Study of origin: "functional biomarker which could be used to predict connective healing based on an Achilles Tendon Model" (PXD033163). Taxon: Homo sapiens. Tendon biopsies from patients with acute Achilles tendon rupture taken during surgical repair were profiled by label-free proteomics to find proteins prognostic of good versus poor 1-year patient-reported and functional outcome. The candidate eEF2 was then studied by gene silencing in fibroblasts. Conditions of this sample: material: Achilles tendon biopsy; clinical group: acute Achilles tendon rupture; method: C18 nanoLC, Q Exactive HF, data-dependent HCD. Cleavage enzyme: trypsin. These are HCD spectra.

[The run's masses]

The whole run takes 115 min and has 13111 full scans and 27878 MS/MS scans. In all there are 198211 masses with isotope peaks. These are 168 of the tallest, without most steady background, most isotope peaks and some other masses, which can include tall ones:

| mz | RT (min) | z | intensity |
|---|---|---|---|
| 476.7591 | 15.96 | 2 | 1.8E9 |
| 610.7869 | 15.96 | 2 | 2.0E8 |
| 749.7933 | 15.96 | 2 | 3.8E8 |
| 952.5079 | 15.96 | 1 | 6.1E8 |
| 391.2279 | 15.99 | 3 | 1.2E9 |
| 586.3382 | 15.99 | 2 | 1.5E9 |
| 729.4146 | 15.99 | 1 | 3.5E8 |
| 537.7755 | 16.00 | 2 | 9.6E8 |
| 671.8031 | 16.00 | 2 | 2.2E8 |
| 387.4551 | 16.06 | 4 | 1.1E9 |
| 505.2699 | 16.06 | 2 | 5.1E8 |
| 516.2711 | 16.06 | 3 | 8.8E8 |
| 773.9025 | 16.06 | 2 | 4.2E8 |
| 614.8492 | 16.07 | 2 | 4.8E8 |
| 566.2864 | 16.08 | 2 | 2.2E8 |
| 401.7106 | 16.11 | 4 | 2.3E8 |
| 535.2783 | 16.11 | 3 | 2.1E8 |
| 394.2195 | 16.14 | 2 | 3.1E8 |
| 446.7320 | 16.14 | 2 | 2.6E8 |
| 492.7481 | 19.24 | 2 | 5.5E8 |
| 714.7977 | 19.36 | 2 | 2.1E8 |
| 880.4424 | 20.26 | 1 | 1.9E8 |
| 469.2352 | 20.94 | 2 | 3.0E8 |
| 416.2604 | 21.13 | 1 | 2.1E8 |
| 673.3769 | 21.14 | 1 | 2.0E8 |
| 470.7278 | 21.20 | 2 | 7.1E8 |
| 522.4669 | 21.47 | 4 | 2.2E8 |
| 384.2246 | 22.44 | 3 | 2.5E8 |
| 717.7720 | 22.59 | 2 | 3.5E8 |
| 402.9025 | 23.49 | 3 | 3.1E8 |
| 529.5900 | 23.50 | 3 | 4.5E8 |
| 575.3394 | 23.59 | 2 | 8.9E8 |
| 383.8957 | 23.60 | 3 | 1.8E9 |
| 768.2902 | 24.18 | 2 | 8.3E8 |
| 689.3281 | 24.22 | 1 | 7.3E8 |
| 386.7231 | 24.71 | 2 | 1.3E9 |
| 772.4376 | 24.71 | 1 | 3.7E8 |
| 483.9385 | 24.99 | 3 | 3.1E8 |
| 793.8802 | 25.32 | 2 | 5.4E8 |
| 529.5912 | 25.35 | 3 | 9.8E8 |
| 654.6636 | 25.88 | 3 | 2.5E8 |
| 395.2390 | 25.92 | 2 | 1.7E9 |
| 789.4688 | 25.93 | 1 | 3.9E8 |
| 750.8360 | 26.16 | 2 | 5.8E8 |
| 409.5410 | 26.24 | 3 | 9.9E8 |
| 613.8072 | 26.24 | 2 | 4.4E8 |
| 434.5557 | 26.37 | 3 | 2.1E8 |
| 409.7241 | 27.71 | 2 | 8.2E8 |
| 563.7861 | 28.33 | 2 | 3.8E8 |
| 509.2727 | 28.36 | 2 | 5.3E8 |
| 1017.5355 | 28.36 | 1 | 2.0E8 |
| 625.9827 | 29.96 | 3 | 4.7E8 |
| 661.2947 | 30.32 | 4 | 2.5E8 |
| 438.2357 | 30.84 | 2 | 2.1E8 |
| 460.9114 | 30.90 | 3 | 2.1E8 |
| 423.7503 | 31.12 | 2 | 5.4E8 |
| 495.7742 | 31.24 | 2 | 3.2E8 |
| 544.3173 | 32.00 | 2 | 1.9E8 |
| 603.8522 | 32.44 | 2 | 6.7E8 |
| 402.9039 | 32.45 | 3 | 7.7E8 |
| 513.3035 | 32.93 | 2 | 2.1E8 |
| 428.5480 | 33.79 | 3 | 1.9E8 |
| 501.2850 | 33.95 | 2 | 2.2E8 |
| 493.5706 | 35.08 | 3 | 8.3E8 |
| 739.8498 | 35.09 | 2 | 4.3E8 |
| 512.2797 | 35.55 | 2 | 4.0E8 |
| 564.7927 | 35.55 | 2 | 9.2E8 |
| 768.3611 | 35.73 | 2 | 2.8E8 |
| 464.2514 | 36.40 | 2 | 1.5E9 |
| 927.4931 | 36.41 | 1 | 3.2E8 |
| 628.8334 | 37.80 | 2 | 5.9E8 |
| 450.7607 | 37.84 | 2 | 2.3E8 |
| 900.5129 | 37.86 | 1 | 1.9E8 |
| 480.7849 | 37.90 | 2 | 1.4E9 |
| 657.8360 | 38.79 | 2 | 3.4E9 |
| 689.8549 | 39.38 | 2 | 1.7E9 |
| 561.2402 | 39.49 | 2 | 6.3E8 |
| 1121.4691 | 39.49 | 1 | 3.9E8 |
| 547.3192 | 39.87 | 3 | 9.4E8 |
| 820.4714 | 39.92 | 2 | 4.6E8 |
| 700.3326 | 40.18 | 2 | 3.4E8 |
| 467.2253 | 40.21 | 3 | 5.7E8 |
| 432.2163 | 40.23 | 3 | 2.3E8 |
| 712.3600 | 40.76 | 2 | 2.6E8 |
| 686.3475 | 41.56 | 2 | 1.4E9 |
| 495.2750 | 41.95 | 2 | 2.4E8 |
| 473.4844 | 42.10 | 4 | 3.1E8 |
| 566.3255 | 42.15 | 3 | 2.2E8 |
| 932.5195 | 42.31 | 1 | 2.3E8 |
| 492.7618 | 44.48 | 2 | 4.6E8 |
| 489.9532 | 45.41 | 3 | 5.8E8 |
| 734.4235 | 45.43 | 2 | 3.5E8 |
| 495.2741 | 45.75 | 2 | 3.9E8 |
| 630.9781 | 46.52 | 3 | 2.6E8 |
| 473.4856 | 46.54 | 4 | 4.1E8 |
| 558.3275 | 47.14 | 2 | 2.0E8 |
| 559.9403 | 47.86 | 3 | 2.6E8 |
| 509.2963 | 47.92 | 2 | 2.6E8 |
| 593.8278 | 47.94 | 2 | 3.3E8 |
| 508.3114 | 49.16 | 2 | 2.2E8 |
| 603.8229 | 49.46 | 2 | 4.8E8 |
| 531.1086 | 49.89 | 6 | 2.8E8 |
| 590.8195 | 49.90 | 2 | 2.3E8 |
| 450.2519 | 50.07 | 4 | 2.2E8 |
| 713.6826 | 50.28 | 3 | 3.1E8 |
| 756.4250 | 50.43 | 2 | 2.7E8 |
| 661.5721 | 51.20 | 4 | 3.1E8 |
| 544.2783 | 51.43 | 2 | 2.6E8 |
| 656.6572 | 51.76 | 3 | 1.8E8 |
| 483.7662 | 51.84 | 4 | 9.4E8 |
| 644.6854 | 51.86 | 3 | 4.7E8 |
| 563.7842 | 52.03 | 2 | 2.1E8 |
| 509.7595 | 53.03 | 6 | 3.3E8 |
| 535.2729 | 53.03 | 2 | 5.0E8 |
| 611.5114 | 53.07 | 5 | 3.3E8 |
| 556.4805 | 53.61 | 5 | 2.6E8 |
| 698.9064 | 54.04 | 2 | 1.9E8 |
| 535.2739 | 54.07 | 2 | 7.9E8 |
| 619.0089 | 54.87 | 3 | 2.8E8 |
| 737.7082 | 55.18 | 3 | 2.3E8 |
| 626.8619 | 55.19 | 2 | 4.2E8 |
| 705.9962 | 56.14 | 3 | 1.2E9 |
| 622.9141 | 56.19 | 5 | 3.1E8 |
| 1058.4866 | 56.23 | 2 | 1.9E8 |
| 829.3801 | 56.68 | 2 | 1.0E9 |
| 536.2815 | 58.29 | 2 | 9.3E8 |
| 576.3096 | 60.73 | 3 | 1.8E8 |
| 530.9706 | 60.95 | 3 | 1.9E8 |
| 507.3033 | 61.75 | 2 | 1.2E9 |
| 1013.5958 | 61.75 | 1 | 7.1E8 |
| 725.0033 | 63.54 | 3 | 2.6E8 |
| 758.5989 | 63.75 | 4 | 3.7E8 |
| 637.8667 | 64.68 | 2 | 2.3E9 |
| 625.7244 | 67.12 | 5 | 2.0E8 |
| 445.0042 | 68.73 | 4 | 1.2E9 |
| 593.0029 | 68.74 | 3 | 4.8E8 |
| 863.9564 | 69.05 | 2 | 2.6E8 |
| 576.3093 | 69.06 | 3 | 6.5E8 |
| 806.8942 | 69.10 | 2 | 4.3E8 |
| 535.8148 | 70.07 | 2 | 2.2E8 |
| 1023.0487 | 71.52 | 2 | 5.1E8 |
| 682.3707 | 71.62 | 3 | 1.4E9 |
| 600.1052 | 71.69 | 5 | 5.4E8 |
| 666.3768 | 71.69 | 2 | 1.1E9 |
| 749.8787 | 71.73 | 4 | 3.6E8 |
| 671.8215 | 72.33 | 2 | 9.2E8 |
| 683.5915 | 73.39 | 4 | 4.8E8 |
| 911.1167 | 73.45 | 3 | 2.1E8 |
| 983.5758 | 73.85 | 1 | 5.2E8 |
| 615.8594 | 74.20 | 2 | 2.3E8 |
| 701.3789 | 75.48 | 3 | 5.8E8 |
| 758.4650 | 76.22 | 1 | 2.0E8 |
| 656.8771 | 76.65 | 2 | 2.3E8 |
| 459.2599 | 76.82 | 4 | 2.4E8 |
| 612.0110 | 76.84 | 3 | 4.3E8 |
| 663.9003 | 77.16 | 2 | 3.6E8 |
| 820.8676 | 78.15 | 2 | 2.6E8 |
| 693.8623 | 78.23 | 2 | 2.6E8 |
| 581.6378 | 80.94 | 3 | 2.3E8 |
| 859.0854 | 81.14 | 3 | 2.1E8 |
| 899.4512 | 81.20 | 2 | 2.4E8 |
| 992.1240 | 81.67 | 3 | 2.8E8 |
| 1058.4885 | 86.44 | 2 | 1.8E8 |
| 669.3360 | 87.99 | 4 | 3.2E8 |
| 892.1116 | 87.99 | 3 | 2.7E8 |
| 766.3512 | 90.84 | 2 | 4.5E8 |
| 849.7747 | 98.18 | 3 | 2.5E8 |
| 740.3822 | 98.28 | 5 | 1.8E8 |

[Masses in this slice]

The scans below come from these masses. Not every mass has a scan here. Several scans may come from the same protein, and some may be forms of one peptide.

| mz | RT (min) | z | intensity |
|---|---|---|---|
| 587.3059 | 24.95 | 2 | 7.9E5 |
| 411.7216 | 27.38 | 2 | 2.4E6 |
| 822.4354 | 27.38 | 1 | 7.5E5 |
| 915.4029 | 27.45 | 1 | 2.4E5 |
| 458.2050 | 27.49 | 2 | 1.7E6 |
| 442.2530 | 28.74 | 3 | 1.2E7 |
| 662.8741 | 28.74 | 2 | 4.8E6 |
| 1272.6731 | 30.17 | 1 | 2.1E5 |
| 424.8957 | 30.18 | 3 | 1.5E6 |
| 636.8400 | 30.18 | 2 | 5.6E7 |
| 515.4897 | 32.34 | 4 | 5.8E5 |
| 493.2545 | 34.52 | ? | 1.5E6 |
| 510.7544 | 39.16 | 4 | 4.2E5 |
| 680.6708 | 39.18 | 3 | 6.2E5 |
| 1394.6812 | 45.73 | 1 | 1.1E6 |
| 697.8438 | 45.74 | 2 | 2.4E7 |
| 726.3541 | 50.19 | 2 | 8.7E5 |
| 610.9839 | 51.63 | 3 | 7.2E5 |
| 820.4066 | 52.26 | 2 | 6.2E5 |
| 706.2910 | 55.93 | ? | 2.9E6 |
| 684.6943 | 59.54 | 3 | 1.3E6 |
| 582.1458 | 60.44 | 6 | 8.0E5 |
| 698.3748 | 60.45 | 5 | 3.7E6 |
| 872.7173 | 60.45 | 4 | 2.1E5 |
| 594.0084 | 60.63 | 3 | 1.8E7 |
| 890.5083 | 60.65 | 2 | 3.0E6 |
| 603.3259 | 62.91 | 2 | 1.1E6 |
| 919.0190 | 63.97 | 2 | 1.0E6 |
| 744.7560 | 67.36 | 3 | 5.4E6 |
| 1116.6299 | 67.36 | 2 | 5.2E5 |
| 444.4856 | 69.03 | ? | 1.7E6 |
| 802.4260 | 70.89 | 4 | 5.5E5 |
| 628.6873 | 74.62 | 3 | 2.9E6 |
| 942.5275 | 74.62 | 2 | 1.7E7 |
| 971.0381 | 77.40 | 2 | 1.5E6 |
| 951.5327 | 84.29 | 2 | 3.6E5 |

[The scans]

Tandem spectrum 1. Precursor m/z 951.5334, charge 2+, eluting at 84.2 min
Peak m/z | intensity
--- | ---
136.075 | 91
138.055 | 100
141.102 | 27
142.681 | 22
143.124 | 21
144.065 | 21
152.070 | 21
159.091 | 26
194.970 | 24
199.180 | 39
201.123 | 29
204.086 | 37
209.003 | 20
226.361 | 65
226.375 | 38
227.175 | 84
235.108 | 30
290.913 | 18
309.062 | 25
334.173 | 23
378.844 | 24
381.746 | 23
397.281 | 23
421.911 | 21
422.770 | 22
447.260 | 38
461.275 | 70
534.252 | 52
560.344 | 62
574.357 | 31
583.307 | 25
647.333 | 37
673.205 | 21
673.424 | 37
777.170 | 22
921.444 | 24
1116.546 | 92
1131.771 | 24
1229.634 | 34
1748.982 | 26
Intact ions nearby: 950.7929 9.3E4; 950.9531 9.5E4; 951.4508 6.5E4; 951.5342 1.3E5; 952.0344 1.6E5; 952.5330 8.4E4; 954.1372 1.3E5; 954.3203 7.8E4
Ranked matches:
#1 LLIYAVLPTGDVIGD[+57.0215]SAK (35%)
Assignments:
1116.546: y11
136.075: immonium Y
227.175: b2
461.275: LIYA internal
534.252: y5
199.180: a2
447.260: IYAV internal
647.333: y6
673.424: b6
1229.634: y12
574.357: b5
201.123: y2-NH3
583.307: PTGDVI internal
334.173: YAV internal

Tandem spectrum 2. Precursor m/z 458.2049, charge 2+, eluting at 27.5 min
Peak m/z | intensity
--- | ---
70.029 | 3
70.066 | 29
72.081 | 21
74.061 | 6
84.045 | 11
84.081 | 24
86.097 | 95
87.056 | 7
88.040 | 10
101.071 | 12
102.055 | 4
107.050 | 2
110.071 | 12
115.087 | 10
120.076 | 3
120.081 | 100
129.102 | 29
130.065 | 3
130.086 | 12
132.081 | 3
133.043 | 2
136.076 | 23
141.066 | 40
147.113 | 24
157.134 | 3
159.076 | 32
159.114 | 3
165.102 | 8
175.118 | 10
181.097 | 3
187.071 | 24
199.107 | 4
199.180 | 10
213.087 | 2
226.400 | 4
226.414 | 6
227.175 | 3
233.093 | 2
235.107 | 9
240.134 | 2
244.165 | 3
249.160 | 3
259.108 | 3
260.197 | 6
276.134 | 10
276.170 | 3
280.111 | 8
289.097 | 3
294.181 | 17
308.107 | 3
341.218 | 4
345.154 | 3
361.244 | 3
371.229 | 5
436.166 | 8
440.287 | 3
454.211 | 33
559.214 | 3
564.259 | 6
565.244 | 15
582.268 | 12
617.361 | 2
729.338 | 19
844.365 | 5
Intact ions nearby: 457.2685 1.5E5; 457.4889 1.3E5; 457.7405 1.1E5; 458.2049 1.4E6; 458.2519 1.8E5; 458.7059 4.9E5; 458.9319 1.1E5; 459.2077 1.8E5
Ranked matches:
#1 ADFQC[+57.0215]FK (99%)
Assignments:
120.081: immonium F
454.211: y3
159.076: a2
129.102: y1-H2O
84.081: immonium K-NH3
187.071: b2
147.113: y1
729.338: y5
294.181: y2
565.244: y4-NH3
101.071: immonium Q
582.268: y4
130.086: y1-NH3
84.045: immonium Q-NH3
88.040: immonium D
436.166: FQC[+57.0215] internal
564.259: y4-H2O
844.365: y6
276.170: y2-H2O
133.043: immonium C(cam)

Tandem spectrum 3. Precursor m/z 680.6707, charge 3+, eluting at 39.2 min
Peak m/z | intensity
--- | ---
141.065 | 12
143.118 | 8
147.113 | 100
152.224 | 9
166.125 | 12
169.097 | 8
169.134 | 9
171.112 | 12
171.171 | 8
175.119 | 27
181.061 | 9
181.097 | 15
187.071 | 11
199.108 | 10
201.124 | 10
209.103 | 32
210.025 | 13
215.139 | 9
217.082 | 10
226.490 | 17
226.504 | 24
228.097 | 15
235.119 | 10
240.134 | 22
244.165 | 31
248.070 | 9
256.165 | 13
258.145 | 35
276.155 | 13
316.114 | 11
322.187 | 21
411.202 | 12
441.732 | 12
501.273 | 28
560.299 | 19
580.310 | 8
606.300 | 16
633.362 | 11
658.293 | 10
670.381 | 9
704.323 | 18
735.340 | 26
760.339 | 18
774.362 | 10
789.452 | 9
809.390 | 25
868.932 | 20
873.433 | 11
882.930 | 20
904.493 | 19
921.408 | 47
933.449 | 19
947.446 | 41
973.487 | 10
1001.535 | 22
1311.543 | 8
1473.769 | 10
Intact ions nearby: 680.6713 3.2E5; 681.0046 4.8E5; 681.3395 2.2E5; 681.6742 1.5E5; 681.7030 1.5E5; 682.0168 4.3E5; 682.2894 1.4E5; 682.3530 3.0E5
Ranked matches:
#1 RTFGSGEADC[+57.0215]GLRPLFEK (90%)
Assignments:
147.113: y1
921.408: b9
947.446: b17++
258.145: y2-H2O
735.340: b7
809.390: b15++
882.930: b16++
933.449: y17-H2O++
560.299: y9++
704.323: b13++
606.300: b6
276.155: y2
633.362: y5
316.114: EAD internal
789.452: y6

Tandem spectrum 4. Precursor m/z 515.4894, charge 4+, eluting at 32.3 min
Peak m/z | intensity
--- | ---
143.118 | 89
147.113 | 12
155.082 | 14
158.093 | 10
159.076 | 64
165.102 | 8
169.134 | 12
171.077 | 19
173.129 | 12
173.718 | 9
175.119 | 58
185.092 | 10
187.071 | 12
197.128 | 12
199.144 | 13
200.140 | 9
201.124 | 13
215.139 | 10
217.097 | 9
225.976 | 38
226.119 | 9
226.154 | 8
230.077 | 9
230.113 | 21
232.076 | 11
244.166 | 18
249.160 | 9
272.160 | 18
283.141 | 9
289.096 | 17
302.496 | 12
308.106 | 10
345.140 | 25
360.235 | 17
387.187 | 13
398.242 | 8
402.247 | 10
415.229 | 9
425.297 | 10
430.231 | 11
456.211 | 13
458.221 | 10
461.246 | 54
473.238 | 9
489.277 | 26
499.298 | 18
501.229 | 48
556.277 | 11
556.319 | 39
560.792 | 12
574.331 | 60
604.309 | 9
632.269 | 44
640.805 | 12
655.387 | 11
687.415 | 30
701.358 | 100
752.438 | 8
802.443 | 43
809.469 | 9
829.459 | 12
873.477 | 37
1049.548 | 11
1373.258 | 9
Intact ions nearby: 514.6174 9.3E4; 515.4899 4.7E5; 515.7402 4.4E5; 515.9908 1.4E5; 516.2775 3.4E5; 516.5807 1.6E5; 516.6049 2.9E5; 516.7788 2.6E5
Ranked matches:
#1 [+57.0215]-ITDNMFC[+57.0215]AGYKPDEGKR (70%)
Assignments:
701.358: y6
143.118: a1
175.119: y1
501.229: b4
632.269: b5
489.277: y4
272.160: b2
244.166: a2
289.096: C[+57.0215]AG internal
360.235: y3
387.187: b3
640.805: y11++
560.792: y10++
829.459: y7
1049.548: y9
158.093: y1-NH3
473.238: a4
604.309: y5
415.229: y7++

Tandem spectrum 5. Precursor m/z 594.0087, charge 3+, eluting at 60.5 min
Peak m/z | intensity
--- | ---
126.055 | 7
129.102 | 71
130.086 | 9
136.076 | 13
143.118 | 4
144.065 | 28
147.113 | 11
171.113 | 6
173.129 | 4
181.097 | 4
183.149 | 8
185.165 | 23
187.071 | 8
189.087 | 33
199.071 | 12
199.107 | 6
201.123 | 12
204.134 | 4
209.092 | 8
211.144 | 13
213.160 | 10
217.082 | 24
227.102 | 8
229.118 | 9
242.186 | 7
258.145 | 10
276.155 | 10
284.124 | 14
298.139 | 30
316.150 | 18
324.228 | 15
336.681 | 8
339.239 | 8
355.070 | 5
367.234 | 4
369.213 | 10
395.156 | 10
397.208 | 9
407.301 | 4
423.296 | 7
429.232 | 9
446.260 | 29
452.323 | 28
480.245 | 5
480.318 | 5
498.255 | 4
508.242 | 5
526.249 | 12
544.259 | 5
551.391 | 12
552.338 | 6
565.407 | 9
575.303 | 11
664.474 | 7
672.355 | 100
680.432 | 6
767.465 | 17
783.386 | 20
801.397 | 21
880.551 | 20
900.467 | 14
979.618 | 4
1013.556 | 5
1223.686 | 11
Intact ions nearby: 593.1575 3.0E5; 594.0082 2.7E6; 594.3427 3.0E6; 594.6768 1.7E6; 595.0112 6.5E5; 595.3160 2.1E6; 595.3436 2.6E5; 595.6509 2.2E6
Ranked matches:
#1 DTVIKPLLVEPEGLEK (99%)
Assignments:
672.355: y6
129.102: y1-H2O
189.087: a2
298.139: b3-H2O
446.260: y4
452.323: IKPL internal
217.082: b2
185.165: VI-CO internal
801.397: y7
880.551: b8
783.386: y7-H2O
316.150: b3
767.465: b7
324.228: PLL internal
900.467: y8
284.124: PEG internal
211.144: PL internal
201.123: TV internal
199.071: b2-H2O
526.249: PEGLE internal
575.303: y5
1223.686: y11
147.113: y1
258.145: y2-H2O
276.155: y2
213.160: VI internal
229.118: VE internal
130.086: y1-NH3
429.232: b4
397.208: PEGL internal
183.149: PL-CO internal
209.092: EP-H2O internal
339.239: IKP internal
227.102: EP internal
336.681: y6++
187.071: EG internal
242.186: IK internal
423.296: PLLV internal
199.107: EP-CO internal
171.113: GL internal
552.338: PLLVE internal
1013.556: y9
979.618: b9
143.118: GL-CO internal
173.129: TV-CO internal

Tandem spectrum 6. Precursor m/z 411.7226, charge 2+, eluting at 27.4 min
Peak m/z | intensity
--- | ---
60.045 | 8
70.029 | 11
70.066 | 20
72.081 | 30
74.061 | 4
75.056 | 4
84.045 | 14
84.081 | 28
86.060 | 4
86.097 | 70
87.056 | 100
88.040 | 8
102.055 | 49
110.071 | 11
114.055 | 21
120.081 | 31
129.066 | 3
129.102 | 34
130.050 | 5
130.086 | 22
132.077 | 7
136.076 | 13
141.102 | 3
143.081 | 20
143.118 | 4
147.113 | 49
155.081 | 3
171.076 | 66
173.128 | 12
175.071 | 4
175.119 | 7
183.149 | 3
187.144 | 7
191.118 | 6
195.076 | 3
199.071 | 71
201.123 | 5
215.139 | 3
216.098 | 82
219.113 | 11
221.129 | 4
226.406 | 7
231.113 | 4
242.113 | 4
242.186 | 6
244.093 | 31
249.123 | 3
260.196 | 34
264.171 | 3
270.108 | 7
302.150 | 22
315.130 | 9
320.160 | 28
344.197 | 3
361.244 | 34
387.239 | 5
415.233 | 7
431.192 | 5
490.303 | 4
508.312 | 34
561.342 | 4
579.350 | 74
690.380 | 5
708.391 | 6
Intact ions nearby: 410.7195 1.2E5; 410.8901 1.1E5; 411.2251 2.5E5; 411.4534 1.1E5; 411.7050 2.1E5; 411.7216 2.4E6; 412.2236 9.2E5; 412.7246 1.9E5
Ranked matches:
#1 [+57.0215]-GEAFTLK (85%)
Assignments:
87.056: a1
216.098: a2
579.350: y5
86.097: immonium L/I
147.113: y1
102.055: immonium E
129.102: y1-H2O
361.244: y3
260.196: y2
508.312: y4
244.093: b2
120.081: immonium F
320.160: AFT internal
84.081: immonium K-NH3
302.150: AFT-H2O internal
130.086: y1-NH3
84.045: immonium E-H2O
219.113: AF internal
315.130: b3
187.144: TL-CO internal
708.391: y6
191.118: AF-CO internal
242.186: y2-H2O
690.380: y6-H2O
231.113: FT-H2O internal
74.061: immonium T
490.303: y4-H2O
561.342: y5-H2O
221.129: FT-CO internal
215.139: TL internal
249.123: FT internal

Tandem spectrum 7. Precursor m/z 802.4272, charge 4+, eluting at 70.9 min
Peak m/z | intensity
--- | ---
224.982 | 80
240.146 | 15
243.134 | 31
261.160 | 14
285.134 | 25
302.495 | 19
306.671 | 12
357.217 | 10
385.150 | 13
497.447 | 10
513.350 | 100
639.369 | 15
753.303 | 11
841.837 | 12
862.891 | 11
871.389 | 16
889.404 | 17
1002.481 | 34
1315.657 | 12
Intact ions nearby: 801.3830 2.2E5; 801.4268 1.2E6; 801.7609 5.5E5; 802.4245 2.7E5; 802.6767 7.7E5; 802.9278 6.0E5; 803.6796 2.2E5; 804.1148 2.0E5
Ranked matches:
#1 [+57.0215]-KDGNASGTTLLEALDC[+57.0215]ILPPTRPTDKPLR (20%)
#2 K[+57.0215]DGNASGTTLLEALDC[+57.0215]ILPPTRPTDKPLR (5%)
Positional isomers that this scan does not fully resolve.
Assignments for the leading candidate:
513.350: y4
1002.481: b10
243.134: LE internal
889.404: b9
871.389: b9-H2O
639.369: y11++
1315.657: b13

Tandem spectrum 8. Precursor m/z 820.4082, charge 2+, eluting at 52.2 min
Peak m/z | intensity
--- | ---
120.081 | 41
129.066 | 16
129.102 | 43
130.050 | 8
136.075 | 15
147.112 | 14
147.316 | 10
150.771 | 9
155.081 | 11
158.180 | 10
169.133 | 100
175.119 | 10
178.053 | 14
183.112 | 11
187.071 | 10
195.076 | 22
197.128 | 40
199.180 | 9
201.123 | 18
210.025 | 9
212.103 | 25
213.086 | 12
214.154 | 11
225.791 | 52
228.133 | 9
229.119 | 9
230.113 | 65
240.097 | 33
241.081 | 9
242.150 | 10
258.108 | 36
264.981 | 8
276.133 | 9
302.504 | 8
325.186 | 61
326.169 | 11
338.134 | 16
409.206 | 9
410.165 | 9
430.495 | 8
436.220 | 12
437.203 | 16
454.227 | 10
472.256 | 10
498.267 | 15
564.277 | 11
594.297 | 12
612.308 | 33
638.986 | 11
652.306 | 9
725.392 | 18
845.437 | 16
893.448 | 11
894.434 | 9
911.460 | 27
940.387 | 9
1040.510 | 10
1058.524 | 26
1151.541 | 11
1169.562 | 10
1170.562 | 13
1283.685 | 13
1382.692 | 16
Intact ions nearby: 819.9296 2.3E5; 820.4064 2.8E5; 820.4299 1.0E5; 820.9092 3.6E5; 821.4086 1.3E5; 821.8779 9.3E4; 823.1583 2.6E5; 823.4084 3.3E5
Ranked matches:
#1 QEPVQFGEIGGHTQI (99%)
Assignments:
230.113: a2
325.186: PVQ internal
120.081: immonium F
258.108: b2
612.308: y6
240.097: b2-H2O
911.460: y9
1058.524: y10
725.392: y7
437.203: b4-NH3
1382.692: y13
338.134: b3-NH3
498.267: y4
1170.562: y11-NH3 13C
594.297: y6-H2O
436.220: b4-H2O
326.169: EPV internal
564.277: b5-H2O
893.448: y9-H2O
1040.510: y10-H2O
472.256: PVQF internal
242.150: y2-H2O
1169.562: y11-NH3
454.227: b4
228.133: IGG internal
894.434: y9-NH3
241.081: b2-NH3

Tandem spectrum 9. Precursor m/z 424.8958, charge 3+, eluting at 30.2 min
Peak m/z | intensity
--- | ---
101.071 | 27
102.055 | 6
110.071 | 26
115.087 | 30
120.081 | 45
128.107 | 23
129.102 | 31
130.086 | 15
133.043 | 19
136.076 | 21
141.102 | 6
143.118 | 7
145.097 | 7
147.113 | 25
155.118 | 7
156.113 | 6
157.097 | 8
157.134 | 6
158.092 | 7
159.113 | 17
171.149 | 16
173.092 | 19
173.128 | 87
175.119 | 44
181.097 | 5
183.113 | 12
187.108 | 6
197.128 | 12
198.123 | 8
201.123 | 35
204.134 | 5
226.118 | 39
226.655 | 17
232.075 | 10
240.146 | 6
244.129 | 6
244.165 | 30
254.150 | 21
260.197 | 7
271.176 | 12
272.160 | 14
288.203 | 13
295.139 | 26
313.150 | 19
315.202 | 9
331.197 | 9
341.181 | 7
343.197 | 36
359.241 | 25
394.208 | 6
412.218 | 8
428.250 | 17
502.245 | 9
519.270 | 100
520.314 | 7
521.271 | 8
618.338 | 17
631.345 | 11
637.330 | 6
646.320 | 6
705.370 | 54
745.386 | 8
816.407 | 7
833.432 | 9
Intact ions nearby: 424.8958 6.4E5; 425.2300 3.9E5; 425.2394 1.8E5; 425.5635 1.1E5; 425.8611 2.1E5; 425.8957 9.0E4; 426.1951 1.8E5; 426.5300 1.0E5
Ranked matches:
#1 VTAAPQSVC[+57.0215]ALR (99%)
Assignments:
519.270: y4
173.128: a2
705.370: y6
175.119: y1
226.118: PQ internal
343.197: b4
201.123: b2
244.165: a3
101.071: immonium Q
295.139: PQS-H2O internal
359.241: y3
254.150: b3-H2O
173.092: TA internal
133.043: immonium C(cam)
313.150: PQS internal
618.338: y5
159.113: SV-CO internal
272.160: b3
288.203: y2
183.113: b2-H2O
271.176: y2-NH3
232.075: C[+57.0215]A internal
833.432: y7
315.202: a4
502.245: y4-NH3
198.123: PQ-CO internal
412.218: PQSV internal
158.092: y1-NH3
816.407: y7-NH3
145.097: TA-CO internal
341.181: TAAP internal
187.108: SV internal
637.330: b7-H2O
244.129: TAA internal

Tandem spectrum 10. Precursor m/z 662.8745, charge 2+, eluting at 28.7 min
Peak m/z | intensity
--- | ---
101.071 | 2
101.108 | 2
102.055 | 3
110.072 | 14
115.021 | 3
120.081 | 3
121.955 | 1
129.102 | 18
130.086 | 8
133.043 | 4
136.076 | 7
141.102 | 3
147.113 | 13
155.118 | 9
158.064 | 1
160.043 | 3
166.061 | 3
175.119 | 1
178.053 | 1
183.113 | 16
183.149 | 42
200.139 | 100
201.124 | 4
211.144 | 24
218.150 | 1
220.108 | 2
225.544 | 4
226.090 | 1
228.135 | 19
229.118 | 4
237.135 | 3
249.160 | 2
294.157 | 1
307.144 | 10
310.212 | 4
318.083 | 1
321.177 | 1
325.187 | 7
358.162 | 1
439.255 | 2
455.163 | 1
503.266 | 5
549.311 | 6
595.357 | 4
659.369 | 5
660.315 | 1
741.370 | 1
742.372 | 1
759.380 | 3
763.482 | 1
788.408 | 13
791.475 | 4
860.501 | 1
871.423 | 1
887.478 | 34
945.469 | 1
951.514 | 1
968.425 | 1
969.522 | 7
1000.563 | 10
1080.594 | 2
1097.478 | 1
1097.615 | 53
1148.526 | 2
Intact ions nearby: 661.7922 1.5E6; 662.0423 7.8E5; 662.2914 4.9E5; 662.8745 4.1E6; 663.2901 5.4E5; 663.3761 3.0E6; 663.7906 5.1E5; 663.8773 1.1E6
Ranked matches:
#1 NLPIVERPVC[+57.0215]K (90%)
#2 NLPLVERPVC[+57.0215]K (5%)
I/L variants: identical fragment masses.
Assignments for the leading candidate:
200.139: a2
1097.615: y9
183.149: LP-CO internal
887.478: y7
211.144: LP internal
228.135: b2
129.102: y1-H2O
147.113: y1
788.408: y6
1000.563: y8
307.144: y2
130.086: y1-NH3
325.187: b3
549.311: y9++
659.369: y5
503.266: y4
229.118: VE internal
201.124: VE-CO internal
595.357: PIVER internal
310.212: PIV internal
133.043: immonium C(cam)
102.055: immonium E
1080.594: y9-NH3
101.108: immonium K
439.255: PIVE internal

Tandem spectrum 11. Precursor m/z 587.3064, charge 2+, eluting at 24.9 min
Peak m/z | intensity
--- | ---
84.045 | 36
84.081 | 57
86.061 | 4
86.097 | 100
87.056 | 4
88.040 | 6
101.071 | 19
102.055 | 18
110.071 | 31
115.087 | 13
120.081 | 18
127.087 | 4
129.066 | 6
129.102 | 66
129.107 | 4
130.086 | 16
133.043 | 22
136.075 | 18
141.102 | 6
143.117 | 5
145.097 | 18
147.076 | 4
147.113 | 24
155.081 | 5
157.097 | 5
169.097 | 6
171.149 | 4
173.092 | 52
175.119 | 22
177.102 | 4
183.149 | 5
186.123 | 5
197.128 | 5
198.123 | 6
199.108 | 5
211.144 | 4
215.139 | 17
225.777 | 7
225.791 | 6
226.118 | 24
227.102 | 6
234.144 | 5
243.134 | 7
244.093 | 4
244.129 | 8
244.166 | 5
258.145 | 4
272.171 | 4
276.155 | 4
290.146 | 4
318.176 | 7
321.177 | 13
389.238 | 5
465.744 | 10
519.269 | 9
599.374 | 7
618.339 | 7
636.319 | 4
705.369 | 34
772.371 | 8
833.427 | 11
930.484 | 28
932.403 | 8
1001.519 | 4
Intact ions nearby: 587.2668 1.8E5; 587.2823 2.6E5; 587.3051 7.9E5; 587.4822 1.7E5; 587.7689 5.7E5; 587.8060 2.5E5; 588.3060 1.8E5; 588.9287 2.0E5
Relative to scan 9, this peptide measures about 99.07 Da lighter. The peaks in common include scan 9's y1, y4, y5, y6 and y7. Moved by the same mass: that scan's b3 to 173.092 (b2 here), b4 to 244.129 (b3 here).
Ranked matches:
#1 TAAPQSVC[+57.0215]ALR (99%)
Assignments:
86.097: immonium L/I
173.092: b2
84.045: immonium Q-NH3
705.369: y6
930.484: y8
226.118: b3-H2O
133.043: immonium C(cam)
175.119: y1
101.071: immonium Q
145.097: a2
833.427: y7
465.744: y8++
519.269: y4
244.129: b3
618.339: y5
155.081: b2-H2O
1001.519: y9

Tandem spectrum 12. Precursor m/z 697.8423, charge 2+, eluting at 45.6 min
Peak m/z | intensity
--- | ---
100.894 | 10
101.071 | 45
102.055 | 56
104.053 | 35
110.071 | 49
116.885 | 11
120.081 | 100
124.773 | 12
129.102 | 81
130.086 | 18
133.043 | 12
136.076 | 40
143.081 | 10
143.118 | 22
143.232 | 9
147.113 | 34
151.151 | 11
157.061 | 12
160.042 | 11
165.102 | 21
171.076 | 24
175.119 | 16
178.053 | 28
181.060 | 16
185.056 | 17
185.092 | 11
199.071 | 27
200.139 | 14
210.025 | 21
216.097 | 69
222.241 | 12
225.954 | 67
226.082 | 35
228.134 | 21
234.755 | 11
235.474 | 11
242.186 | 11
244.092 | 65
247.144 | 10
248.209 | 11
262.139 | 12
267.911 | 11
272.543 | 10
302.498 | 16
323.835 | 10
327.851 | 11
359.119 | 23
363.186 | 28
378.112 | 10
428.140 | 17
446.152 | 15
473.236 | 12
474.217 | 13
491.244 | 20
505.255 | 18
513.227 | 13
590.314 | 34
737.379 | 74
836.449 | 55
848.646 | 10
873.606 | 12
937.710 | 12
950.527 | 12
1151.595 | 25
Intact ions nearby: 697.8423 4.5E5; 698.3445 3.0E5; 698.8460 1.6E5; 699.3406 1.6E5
Ranked matches:
#1 NEDSLVFVQTDK (99%)
Assignments:
120.081: immonium F
129.102: y1-H2O
737.379: y6
216.097: a2
244.092: b2
102.055: immonium E
836.449: y7
101.071: immonium Q
226.082: b2-H2O
147.113: y1
590.314: y5
363.186: y3
1151.595: y10
359.119: b3
228.134: VQ internal
491.244: y4
130.086: y1-NH3
428.140: b4-H2O
446.152: b4
200.139: VQ-CO internal
474.217: y4-NH3
262.139: y2
473.236: y4-H2O
247.144: VF internal

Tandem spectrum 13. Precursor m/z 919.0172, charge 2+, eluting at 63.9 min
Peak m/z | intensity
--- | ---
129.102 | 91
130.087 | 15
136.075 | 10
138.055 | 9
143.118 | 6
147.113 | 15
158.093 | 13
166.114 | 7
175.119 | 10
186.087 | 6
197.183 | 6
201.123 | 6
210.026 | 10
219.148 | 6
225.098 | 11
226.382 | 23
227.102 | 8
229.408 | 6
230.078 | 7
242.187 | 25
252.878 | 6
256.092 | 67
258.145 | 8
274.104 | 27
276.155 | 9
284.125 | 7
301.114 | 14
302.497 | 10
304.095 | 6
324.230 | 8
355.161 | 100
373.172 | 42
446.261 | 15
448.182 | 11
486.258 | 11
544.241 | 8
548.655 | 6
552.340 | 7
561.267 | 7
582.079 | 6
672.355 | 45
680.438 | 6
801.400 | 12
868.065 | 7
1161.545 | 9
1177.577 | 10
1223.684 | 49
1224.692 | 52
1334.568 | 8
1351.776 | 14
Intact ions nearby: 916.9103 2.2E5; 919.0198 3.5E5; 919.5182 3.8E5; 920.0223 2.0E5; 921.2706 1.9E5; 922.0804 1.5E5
Against scan 5, the neutral mass is about 57.02 Da heavier. The peaks in common include scan 5's y1, y2, y4, y6, y7 and y11. Moved by the same mass: scan 5's b2 to 274.104, b3 to 373.172, b4 to 486.258.
Ranked matches:
#1 [+57.0215]-DTVIKPLLVEPEGLEK (65%)
#2 D[+57.0215]TVIKPLLVEPEGLEK (5%)
Positional isomers that this scan does not fully resolve.
Assignments for the leading candidate:
355.161: b3-H2O
129.102: y1-H2O
256.092: b2-H2O
1224.692: y11 13C
1223.684: y11
672.355: y6
373.172: b3
274.104: b2
242.187: IK internal
147.113: y1
130.087: y1-NH3
446.261: y4
1351.776: y12
801.400: y7
486.258: b4
276.155: y2
258.145: y2-H2O
227.102: EP internal
324.230: PLL internal
552.340: PLLVE internal
284.125: PEG internal
201.123: TV internal

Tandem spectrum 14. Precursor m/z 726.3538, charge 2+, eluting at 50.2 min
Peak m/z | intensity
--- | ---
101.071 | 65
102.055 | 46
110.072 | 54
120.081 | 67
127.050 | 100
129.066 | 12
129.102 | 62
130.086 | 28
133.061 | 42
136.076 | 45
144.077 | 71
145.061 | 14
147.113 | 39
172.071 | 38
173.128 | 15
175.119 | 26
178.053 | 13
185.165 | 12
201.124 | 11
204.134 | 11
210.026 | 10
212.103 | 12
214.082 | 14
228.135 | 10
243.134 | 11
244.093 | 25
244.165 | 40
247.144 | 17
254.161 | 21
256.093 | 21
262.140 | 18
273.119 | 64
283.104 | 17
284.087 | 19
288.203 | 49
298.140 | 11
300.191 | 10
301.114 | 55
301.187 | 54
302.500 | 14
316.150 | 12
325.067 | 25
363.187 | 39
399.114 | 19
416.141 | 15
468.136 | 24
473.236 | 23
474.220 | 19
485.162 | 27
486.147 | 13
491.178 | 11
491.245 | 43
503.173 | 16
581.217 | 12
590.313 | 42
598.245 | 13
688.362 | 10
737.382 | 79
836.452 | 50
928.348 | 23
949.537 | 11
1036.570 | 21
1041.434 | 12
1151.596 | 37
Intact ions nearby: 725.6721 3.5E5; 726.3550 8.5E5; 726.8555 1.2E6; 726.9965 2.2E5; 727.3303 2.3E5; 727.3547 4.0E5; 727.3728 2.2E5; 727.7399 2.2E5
Relative to scan 12, this peptide measures about 57.02 Da heavier. Shared peaks include scan 12's y1, y2, y3, y4, y5, y6, y7 and y10. Moved by the same mass: scan 12's b2 to 301.114, b3 to 416.141, b4 to 503.173.
Ranked matches:
#1 [+57.0215]-NEDSLVFVQTDK (60%)
#2 NE[+57.0215]DSLVFVQTDK (20%)
Positional isomers that this scan does not fully resolve.
Assignments for the leading candidate:
737.382: y6
144.077: a1
120.081: immonium F
101.071: immonium Q
273.119: a2
129.102: y1-H2O
301.114: b2
836.452: y7
102.055: immonium E
491.245: y4
590.313: y5
147.113: y1
363.187: y3
172.071: b1
1151.596: y10
130.086: y1-NH3
485.162: b4-H2O
473.236: y4-H2O
1036.570: y9
284.087: b2-NH3
399.114: b3-NH3
474.220: y4-NH3
262.140: y2
283.104: b2-H2O
247.144: VF internal
503.173: b4
173.128: SL-CO internal
416.141: b3
598.245: b5-H2O
486.147: b4-NH3
316.150: DSL internal
201.124: SL internal
298.140: DSL-H2O internal
949.537: y8
228.135: VQ internal
300.191: SLV internal

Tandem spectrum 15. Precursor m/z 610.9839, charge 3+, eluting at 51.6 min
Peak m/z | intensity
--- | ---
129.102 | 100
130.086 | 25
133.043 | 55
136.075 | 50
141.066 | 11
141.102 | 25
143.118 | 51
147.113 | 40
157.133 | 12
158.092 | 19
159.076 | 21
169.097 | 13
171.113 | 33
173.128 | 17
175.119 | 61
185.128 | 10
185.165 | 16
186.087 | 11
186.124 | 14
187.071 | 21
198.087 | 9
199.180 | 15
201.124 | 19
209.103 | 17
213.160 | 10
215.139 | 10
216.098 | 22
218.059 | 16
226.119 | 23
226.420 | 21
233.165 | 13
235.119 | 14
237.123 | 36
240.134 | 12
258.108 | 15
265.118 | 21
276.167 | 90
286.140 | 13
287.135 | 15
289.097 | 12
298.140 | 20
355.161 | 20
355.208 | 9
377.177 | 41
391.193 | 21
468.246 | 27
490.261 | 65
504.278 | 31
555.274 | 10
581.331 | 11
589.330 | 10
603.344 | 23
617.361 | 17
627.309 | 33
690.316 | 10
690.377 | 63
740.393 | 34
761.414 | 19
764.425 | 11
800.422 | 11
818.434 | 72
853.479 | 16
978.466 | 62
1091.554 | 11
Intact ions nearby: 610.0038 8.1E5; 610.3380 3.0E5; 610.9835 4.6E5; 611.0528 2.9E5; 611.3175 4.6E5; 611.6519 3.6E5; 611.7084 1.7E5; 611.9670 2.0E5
Ranked matches:
#1 [+57.0215]-KSPQELLC[+57.0215]GASLISDR (55%)
#2 K[+57.0215]SPQELLC[+57.0215]GASLISDR (15%)
#3 KSPQE[+57.0215]LLC[+57.0215]GASLISDR (5%)
Positional isomers that this scan does not fully resolve.
Assignments for the leading candidate:
818.434: y8
490.261: y4
690.377: y6
978.466: y9
175.119: y1
133.043: immonium C(cam)
377.177: y3
237.123: y4-NH3++
740.393: b6
627.309: b5
468.246: PQEL internal
603.344: y5
216.098: GAS internal
355.161: PQE internal
158.092: y1-NH3
761.414: y7
853.479: b7
186.124: b1
289.097: C[+57.0215]GA internal
581.331: PQELL internal
1091.554: y10
800.422: y8-H2O
198.087: GAS-H2O internal

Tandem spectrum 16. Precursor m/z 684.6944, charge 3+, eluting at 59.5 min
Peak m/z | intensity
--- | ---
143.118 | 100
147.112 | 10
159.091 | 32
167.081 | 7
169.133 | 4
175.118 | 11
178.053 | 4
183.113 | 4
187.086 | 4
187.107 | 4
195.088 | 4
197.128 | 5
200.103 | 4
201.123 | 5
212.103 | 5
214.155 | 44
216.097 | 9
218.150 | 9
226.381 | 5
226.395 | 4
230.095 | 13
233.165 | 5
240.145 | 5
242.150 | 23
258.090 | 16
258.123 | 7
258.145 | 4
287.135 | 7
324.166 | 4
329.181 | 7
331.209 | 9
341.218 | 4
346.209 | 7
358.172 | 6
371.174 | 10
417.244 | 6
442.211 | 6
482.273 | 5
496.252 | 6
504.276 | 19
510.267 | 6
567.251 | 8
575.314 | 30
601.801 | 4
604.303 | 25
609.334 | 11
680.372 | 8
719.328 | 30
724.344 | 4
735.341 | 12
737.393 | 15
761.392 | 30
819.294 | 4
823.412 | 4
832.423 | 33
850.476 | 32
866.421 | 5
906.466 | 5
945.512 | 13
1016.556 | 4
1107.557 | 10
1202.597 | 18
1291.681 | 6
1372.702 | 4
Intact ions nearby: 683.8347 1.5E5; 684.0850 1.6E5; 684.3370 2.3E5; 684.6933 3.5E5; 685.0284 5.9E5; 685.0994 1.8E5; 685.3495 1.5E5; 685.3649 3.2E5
Ranked matches:
#1 [+57.0215]-LAVTTHGLPC[+57.0215]LAWASAQAK (75%)
Assignments:
143.118: a1
214.155: a2
832.423: y8
159.091: immonium W
850.476: b8
761.392: y7
575.314: y6
242.150: b2
504.276: y5
1202.597: y11
258.090: PC[+57.0215] internal
737.393: b7
230.095: PC[+57.0215]-CO internal
945.512: y9
147.112: y1
1107.557: b10
371.174: LPC[+57.0215] internal
218.150: y2
680.372: b6
346.209: y3
329.181: y3-NH3
258.123: AW internal
287.135: SAQ internal
442.211: PC[+57.0215]LA internal
1291.681: b12
358.172: ASAQ internal
417.244: y4
201.123: y2-NH3
195.088: HG internal
200.103: AQ internal
341.218: b3
601.801: y11++
1372.702: y13

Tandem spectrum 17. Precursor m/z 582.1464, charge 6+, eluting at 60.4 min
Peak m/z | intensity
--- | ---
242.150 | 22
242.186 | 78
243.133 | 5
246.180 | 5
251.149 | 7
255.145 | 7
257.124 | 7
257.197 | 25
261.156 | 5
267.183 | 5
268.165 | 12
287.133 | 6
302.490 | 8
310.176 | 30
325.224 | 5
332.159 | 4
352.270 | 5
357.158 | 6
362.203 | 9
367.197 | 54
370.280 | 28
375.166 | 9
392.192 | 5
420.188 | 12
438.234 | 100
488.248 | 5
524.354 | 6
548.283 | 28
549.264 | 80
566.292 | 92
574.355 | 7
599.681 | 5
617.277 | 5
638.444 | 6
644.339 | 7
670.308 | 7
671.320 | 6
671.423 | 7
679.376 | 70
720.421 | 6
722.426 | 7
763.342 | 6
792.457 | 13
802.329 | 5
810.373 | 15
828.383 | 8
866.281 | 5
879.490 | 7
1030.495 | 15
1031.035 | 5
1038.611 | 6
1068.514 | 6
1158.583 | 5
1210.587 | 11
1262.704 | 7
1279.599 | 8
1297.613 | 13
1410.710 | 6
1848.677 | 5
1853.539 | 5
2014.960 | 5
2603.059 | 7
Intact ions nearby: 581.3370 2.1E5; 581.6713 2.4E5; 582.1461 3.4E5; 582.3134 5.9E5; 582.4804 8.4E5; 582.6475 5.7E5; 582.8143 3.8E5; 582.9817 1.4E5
Ranked matches:
#1 LKKPVAFSDYIHPVC[+57.0215]LPDRETAASLLQAGYK (90%)
Assignments:
438.234: y4
566.292: y5
549.264: y5-NH3
242.186: b2
679.376: y6
367.197: y3
310.176: y2
370.280: b3
257.197: KK internal
242.150: LQ internal
792.457: y7
420.188: QAGY internal
268.165: PVA internal
879.490: y8
251.149: IH internal
257.124: QAG internal
1262.704: b11
357.158: PVC[+57.0215] internal
352.270: b3-H2O
325.224: KPV internal

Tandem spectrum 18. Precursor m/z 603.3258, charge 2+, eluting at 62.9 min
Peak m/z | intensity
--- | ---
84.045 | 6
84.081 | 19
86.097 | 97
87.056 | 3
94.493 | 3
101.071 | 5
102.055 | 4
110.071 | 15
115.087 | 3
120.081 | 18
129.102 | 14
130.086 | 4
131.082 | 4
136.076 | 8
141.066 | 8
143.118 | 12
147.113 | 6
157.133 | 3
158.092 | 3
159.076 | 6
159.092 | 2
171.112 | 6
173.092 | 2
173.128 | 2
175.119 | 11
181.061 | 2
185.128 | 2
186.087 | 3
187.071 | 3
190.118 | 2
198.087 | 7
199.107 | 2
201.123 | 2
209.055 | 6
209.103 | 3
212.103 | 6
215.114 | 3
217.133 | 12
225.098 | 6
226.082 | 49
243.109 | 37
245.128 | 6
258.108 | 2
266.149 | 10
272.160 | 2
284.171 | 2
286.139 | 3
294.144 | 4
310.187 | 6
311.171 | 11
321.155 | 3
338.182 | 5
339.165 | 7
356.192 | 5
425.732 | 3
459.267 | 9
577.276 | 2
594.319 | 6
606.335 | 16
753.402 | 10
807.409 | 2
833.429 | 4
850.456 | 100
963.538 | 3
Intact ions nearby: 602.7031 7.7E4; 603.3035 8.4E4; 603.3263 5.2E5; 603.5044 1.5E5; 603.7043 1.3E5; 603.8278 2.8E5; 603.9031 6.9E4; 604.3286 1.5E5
Ranked matches:
#1 [+57.0215]-QGIPFFGQVR (65%)
Assignments:
850.456: y7
86.097: immonium L/I
226.082: b2-NH3
243.109: b2
120.081: immonium F
606.335: y5
217.133: PF-CO internal
143.118: GI-CO internal
175.119: y1
753.402: y6
459.267: y4
339.165: b3-NH3
84.045: immonium Q-NH3
245.128: PF internal
171.112: GI internal
594.319: precursor-H2O++
225.098: b2-H2O
338.182: b3-H2O
101.071: immonium Q
356.192: b3
833.429: y7-NH3
158.092: a1
425.732: y7++
186.087: b1
215.114: a2
963.538: y8
577.276: PFFGQ internal

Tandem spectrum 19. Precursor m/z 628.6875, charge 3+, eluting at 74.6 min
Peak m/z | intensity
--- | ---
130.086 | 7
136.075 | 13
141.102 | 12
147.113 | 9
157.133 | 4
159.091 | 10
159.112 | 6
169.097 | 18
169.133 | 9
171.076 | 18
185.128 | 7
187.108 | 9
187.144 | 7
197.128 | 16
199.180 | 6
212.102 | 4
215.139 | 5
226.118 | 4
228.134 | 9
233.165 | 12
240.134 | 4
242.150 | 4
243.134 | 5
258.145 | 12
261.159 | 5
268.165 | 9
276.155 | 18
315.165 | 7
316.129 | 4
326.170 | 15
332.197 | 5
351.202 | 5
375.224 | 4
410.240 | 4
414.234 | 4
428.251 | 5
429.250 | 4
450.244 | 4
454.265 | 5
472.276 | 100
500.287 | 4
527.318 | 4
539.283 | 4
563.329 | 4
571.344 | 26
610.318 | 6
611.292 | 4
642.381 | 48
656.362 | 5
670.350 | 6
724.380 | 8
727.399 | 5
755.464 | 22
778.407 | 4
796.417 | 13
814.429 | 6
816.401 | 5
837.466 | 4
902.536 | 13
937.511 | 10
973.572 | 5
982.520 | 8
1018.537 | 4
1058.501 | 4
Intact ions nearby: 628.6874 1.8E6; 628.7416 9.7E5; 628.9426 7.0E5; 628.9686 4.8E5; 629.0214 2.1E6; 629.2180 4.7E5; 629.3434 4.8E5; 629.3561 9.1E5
Ranked matches:
#1 VSVQLEASPAFLAVPVEK (99%)
Assignments:
472.276: y4
642.381: y6
571.344: y5
755.464: y7
276.155: y2
169.097: b2-H2O
197.128: VP internal
326.170: PVE internal
902.536: y8
796.417: b8-H2O
258.145: y2-H2O
233.165: FL-CO internal
228.134: VQ internal
268.165: b3-H2O
147.113: y1
169.133: VP-CO internal
187.108: b2
982.520: b10
315.165: SVQ internal
130.086: y1-NH3
185.128: LA internal
814.429: b8
159.112: a2
261.159: FL internal
428.251: SVQL internal
215.139: LE-CO internal
656.362: b6
727.399: b7
332.197: AFL internal
973.572: y9
454.265: y4-H2O
243.134: LE internal
375.224: y3
242.150: QL internal
500.287: PAFLA internal
527.318: b5
157.133: LA-CO internal
414.234: b4
429.250: PAFL internal

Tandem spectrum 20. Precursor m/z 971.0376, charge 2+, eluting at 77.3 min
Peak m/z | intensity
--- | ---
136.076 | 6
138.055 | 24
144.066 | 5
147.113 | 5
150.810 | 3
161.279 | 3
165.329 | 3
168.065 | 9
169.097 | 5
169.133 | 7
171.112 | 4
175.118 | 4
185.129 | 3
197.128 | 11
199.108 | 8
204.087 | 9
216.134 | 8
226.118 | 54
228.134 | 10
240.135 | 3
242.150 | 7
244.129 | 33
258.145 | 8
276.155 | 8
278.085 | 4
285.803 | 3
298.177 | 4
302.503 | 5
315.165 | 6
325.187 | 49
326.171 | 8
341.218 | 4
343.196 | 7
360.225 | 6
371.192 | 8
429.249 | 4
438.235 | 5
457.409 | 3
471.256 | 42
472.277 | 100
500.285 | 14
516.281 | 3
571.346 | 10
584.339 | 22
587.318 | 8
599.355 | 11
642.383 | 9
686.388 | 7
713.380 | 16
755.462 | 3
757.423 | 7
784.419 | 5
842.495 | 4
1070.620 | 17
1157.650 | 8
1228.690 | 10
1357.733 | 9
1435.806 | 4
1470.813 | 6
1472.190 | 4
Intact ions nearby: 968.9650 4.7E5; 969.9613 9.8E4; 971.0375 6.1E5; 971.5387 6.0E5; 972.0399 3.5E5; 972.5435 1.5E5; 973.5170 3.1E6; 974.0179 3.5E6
Compared with scan 19, the neutral mass is about 57.02 Da heavier. The peaks in common include that scan's y1, y2, y4, y5, y6 and y7. Shifted by that mass: that scan's b2 to 244.129, b4 to 471.256, b5 to 584.339, b6 to 713.380, b7 to 784.419.
Ranked matches:
#1 [+57.0215]-VSVQLEASPAFLAVPVEK (75%)
Assignments:
472.277: y4
226.118: b2-H2O
325.187: b3-H2O
471.256: b4
244.129: b2
584.339: b5
1070.620: y10
713.380: b6
500.285: PAFLA internal
197.128: VP internal
599.355: PAFLAV internal
1228.690: y12
571.346: y5
228.134: VQ internal
642.383: y6
1357.733: y13
326.171: PVE internal
216.134: a2
371.192: QLE internal
1157.650: y11
258.145: y2-H2O
276.155: y2
169.133: VP-CO internal
343.196: b3
242.150: QL internal
1470.813: y14
315.165: SVQ internal
784.419: b7
169.097: PA internal
147.113: y1
171.112: AV internal
429.249: PAFL internal
341.218: VQL internal
755.462: y7
185.129: LA internal

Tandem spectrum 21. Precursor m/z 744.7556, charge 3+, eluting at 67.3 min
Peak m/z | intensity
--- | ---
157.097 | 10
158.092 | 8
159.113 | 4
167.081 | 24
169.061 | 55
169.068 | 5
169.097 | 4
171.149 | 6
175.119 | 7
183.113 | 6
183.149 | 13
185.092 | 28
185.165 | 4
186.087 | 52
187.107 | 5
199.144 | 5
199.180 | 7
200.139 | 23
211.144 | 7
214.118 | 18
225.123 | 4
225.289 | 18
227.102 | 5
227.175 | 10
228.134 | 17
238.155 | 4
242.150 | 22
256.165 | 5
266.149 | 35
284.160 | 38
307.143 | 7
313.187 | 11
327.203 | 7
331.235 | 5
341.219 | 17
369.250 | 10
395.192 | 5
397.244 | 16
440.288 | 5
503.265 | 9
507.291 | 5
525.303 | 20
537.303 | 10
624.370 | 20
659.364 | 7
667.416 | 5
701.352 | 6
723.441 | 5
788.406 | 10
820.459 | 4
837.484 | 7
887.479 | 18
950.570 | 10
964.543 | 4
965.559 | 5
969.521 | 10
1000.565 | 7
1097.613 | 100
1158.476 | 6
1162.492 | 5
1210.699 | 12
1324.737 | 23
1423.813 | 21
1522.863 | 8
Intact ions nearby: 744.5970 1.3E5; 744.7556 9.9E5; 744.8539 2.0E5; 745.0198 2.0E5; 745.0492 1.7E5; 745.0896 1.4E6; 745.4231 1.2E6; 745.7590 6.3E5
Against scan 10, this peptide measures about 907.51 Da heavier. Recurring here: that scan's y2, y4, y5, y6, y7, y8 and y9.
Ranked matches:
#1 GQPSVLQVVNLPIVERPVC[+57.0215]K (99%)
Assignments:
1097.613: y9
169.061: b2-NH3
186.087: b2
284.160: PSV internal
266.149: PSV-H2O internal
1324.737: y11
1423.813: y12
624.370: PSVLQV internal
525.303: PSVLQ internal
887.479: y7
341.219: VLQ internal
397.244: PSVL internal
1210.699: y10
313.187: VVN internal
788.406: y6
503.265: y4
1522.863: y13
158.092: a2
659.364: y5
307.143: y2
327.203: QVV internal
1000.565: y8
440.288: VLQV internal

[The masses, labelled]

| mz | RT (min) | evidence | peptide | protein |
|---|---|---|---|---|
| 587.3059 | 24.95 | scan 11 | TAAPQSVC[+57.0215]ALR | A2M |
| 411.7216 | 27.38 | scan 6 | [+57.0215]-GEAFTLK | A2M |
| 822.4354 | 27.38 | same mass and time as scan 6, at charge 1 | [+57.0215]-GEAFTLK | A2M |
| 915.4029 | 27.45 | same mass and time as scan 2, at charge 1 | ADFQC[+57.0215]FK | COL15A1 |
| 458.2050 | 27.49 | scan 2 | ADFQC[+57.0215]FK | COL15A1 |
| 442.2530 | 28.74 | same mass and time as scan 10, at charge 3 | NLPIVERPVC[+57.0215]K | F2 |
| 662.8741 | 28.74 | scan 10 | NLPIVERPVC[+57.0215]K | F2 |
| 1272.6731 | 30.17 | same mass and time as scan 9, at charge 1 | VTAAPQSVC[+57.0215]ALR | A2M |
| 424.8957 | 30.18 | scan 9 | VTAAPQSVC[+57.0215]ALR | A2M |
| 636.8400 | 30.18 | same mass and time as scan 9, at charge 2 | VTAAPQSVC[+57.0215]ALR | A2M |
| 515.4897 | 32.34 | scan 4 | [+57.0215]-ITDNMFC[+57.0215]AGYKPDEGKR (uncertain) | F2, if the peptide is right |
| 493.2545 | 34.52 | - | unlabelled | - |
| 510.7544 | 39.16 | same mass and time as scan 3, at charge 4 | RTFGSGEADC[+57.0215]GLRPLFEK | F2 |
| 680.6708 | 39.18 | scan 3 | RTFGSGEADC[+57.0215]GLRPLFEK | F2 |
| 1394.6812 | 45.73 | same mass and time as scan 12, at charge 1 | NEDSLVFVQTDK | A2M |
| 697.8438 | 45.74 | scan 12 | NEDSLVFVQTDK | A2M |
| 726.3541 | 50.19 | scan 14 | [+57.0215]-NEDSLVFVQTDK (uncertain) | A2M, if the peptide is right |
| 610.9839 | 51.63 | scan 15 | [+57.0215]-KSPQELLC[+57.0215]GASLISDR (uncertain) | F2, if the peptide is right |
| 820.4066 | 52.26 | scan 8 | QEPVQFGEIGGHTQI | ABI3BP |
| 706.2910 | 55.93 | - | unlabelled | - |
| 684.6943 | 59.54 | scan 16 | [+57.0215]-LAVTTHGLPC[+57.0215]LAWASAQAK (uncertain) | F2, if the peptide is right |
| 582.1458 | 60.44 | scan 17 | LKKPVAFSDYIHPVC[+57.0215]LPDRETAASLLQAGYK | F2 |
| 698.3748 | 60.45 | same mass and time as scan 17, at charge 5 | LKKPVAFSDYIHPVC[+57.0215]LPDRETAASLLQAGYK | F2 |
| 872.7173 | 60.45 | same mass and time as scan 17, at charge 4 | LKKPVAFSDYIHPVC[+57.0215]LPDRETAASLLQAGYK | F2 |
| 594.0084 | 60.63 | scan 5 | DTVIKPLLVEPEGLEK | A2M |
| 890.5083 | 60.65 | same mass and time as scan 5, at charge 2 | DTVIKPLLVEPEGLEK | A2M |
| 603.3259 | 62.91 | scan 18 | [+57.0215]-QGIPFFGQVR (uncertain) | A2M, if the peptide is right |
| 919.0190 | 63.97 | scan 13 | [+57.0215]-DTVIKPLLVEPEGLEK (uncertain) | A2M, if the peptide is right |
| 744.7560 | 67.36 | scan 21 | GQPSVLQVVNLPIVERPVC[+57.0215]K | F2 |
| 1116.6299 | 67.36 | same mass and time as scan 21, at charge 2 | GQPSVLQVVNLPIVERPVC[+57.0215]K | F2 |
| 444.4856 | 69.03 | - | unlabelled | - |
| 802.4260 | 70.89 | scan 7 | [+57.0215]-KDGNASGTTLLEALDC[+57.0215]ILPPTRPTDKPLR (only a guess) | EEF1A1 (or a close relative), if the peptide is right |
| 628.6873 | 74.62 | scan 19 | VSVQLEASPAFLAVPVEK | A2M |
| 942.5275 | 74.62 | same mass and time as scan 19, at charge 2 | VSVQLEASPAFLAVPVEK | A2M |
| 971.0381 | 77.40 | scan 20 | [+57.0215]-VSVQLEASPAFLAVPVEK (uncertain) | A2M, if the peptide is right |
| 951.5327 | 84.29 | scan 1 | LLIYAVLPTGDVIGD[+57.0215]SAK (only a guess) | A2M, if the peptide is right |

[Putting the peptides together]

- Scans 3, 10, 17 and 21: 4 peptides of Prothrombin (F2, P00734). These scans cover residues 327-344, 468-498 and 518-537 of its 622 residues. Scans 4, 15 and 16 may belong here too.
- Scans 5, 6, 9, 11, 12 and 19: 6 peptides of Alpha-2-macroglobulin (A2M, P01023). These scans cover residues 124-135, 587-598, 805-811, 824-841 and 897-912 of its 1474 residues. Scans 1, 13, 14, 18 and 20 may belong here too.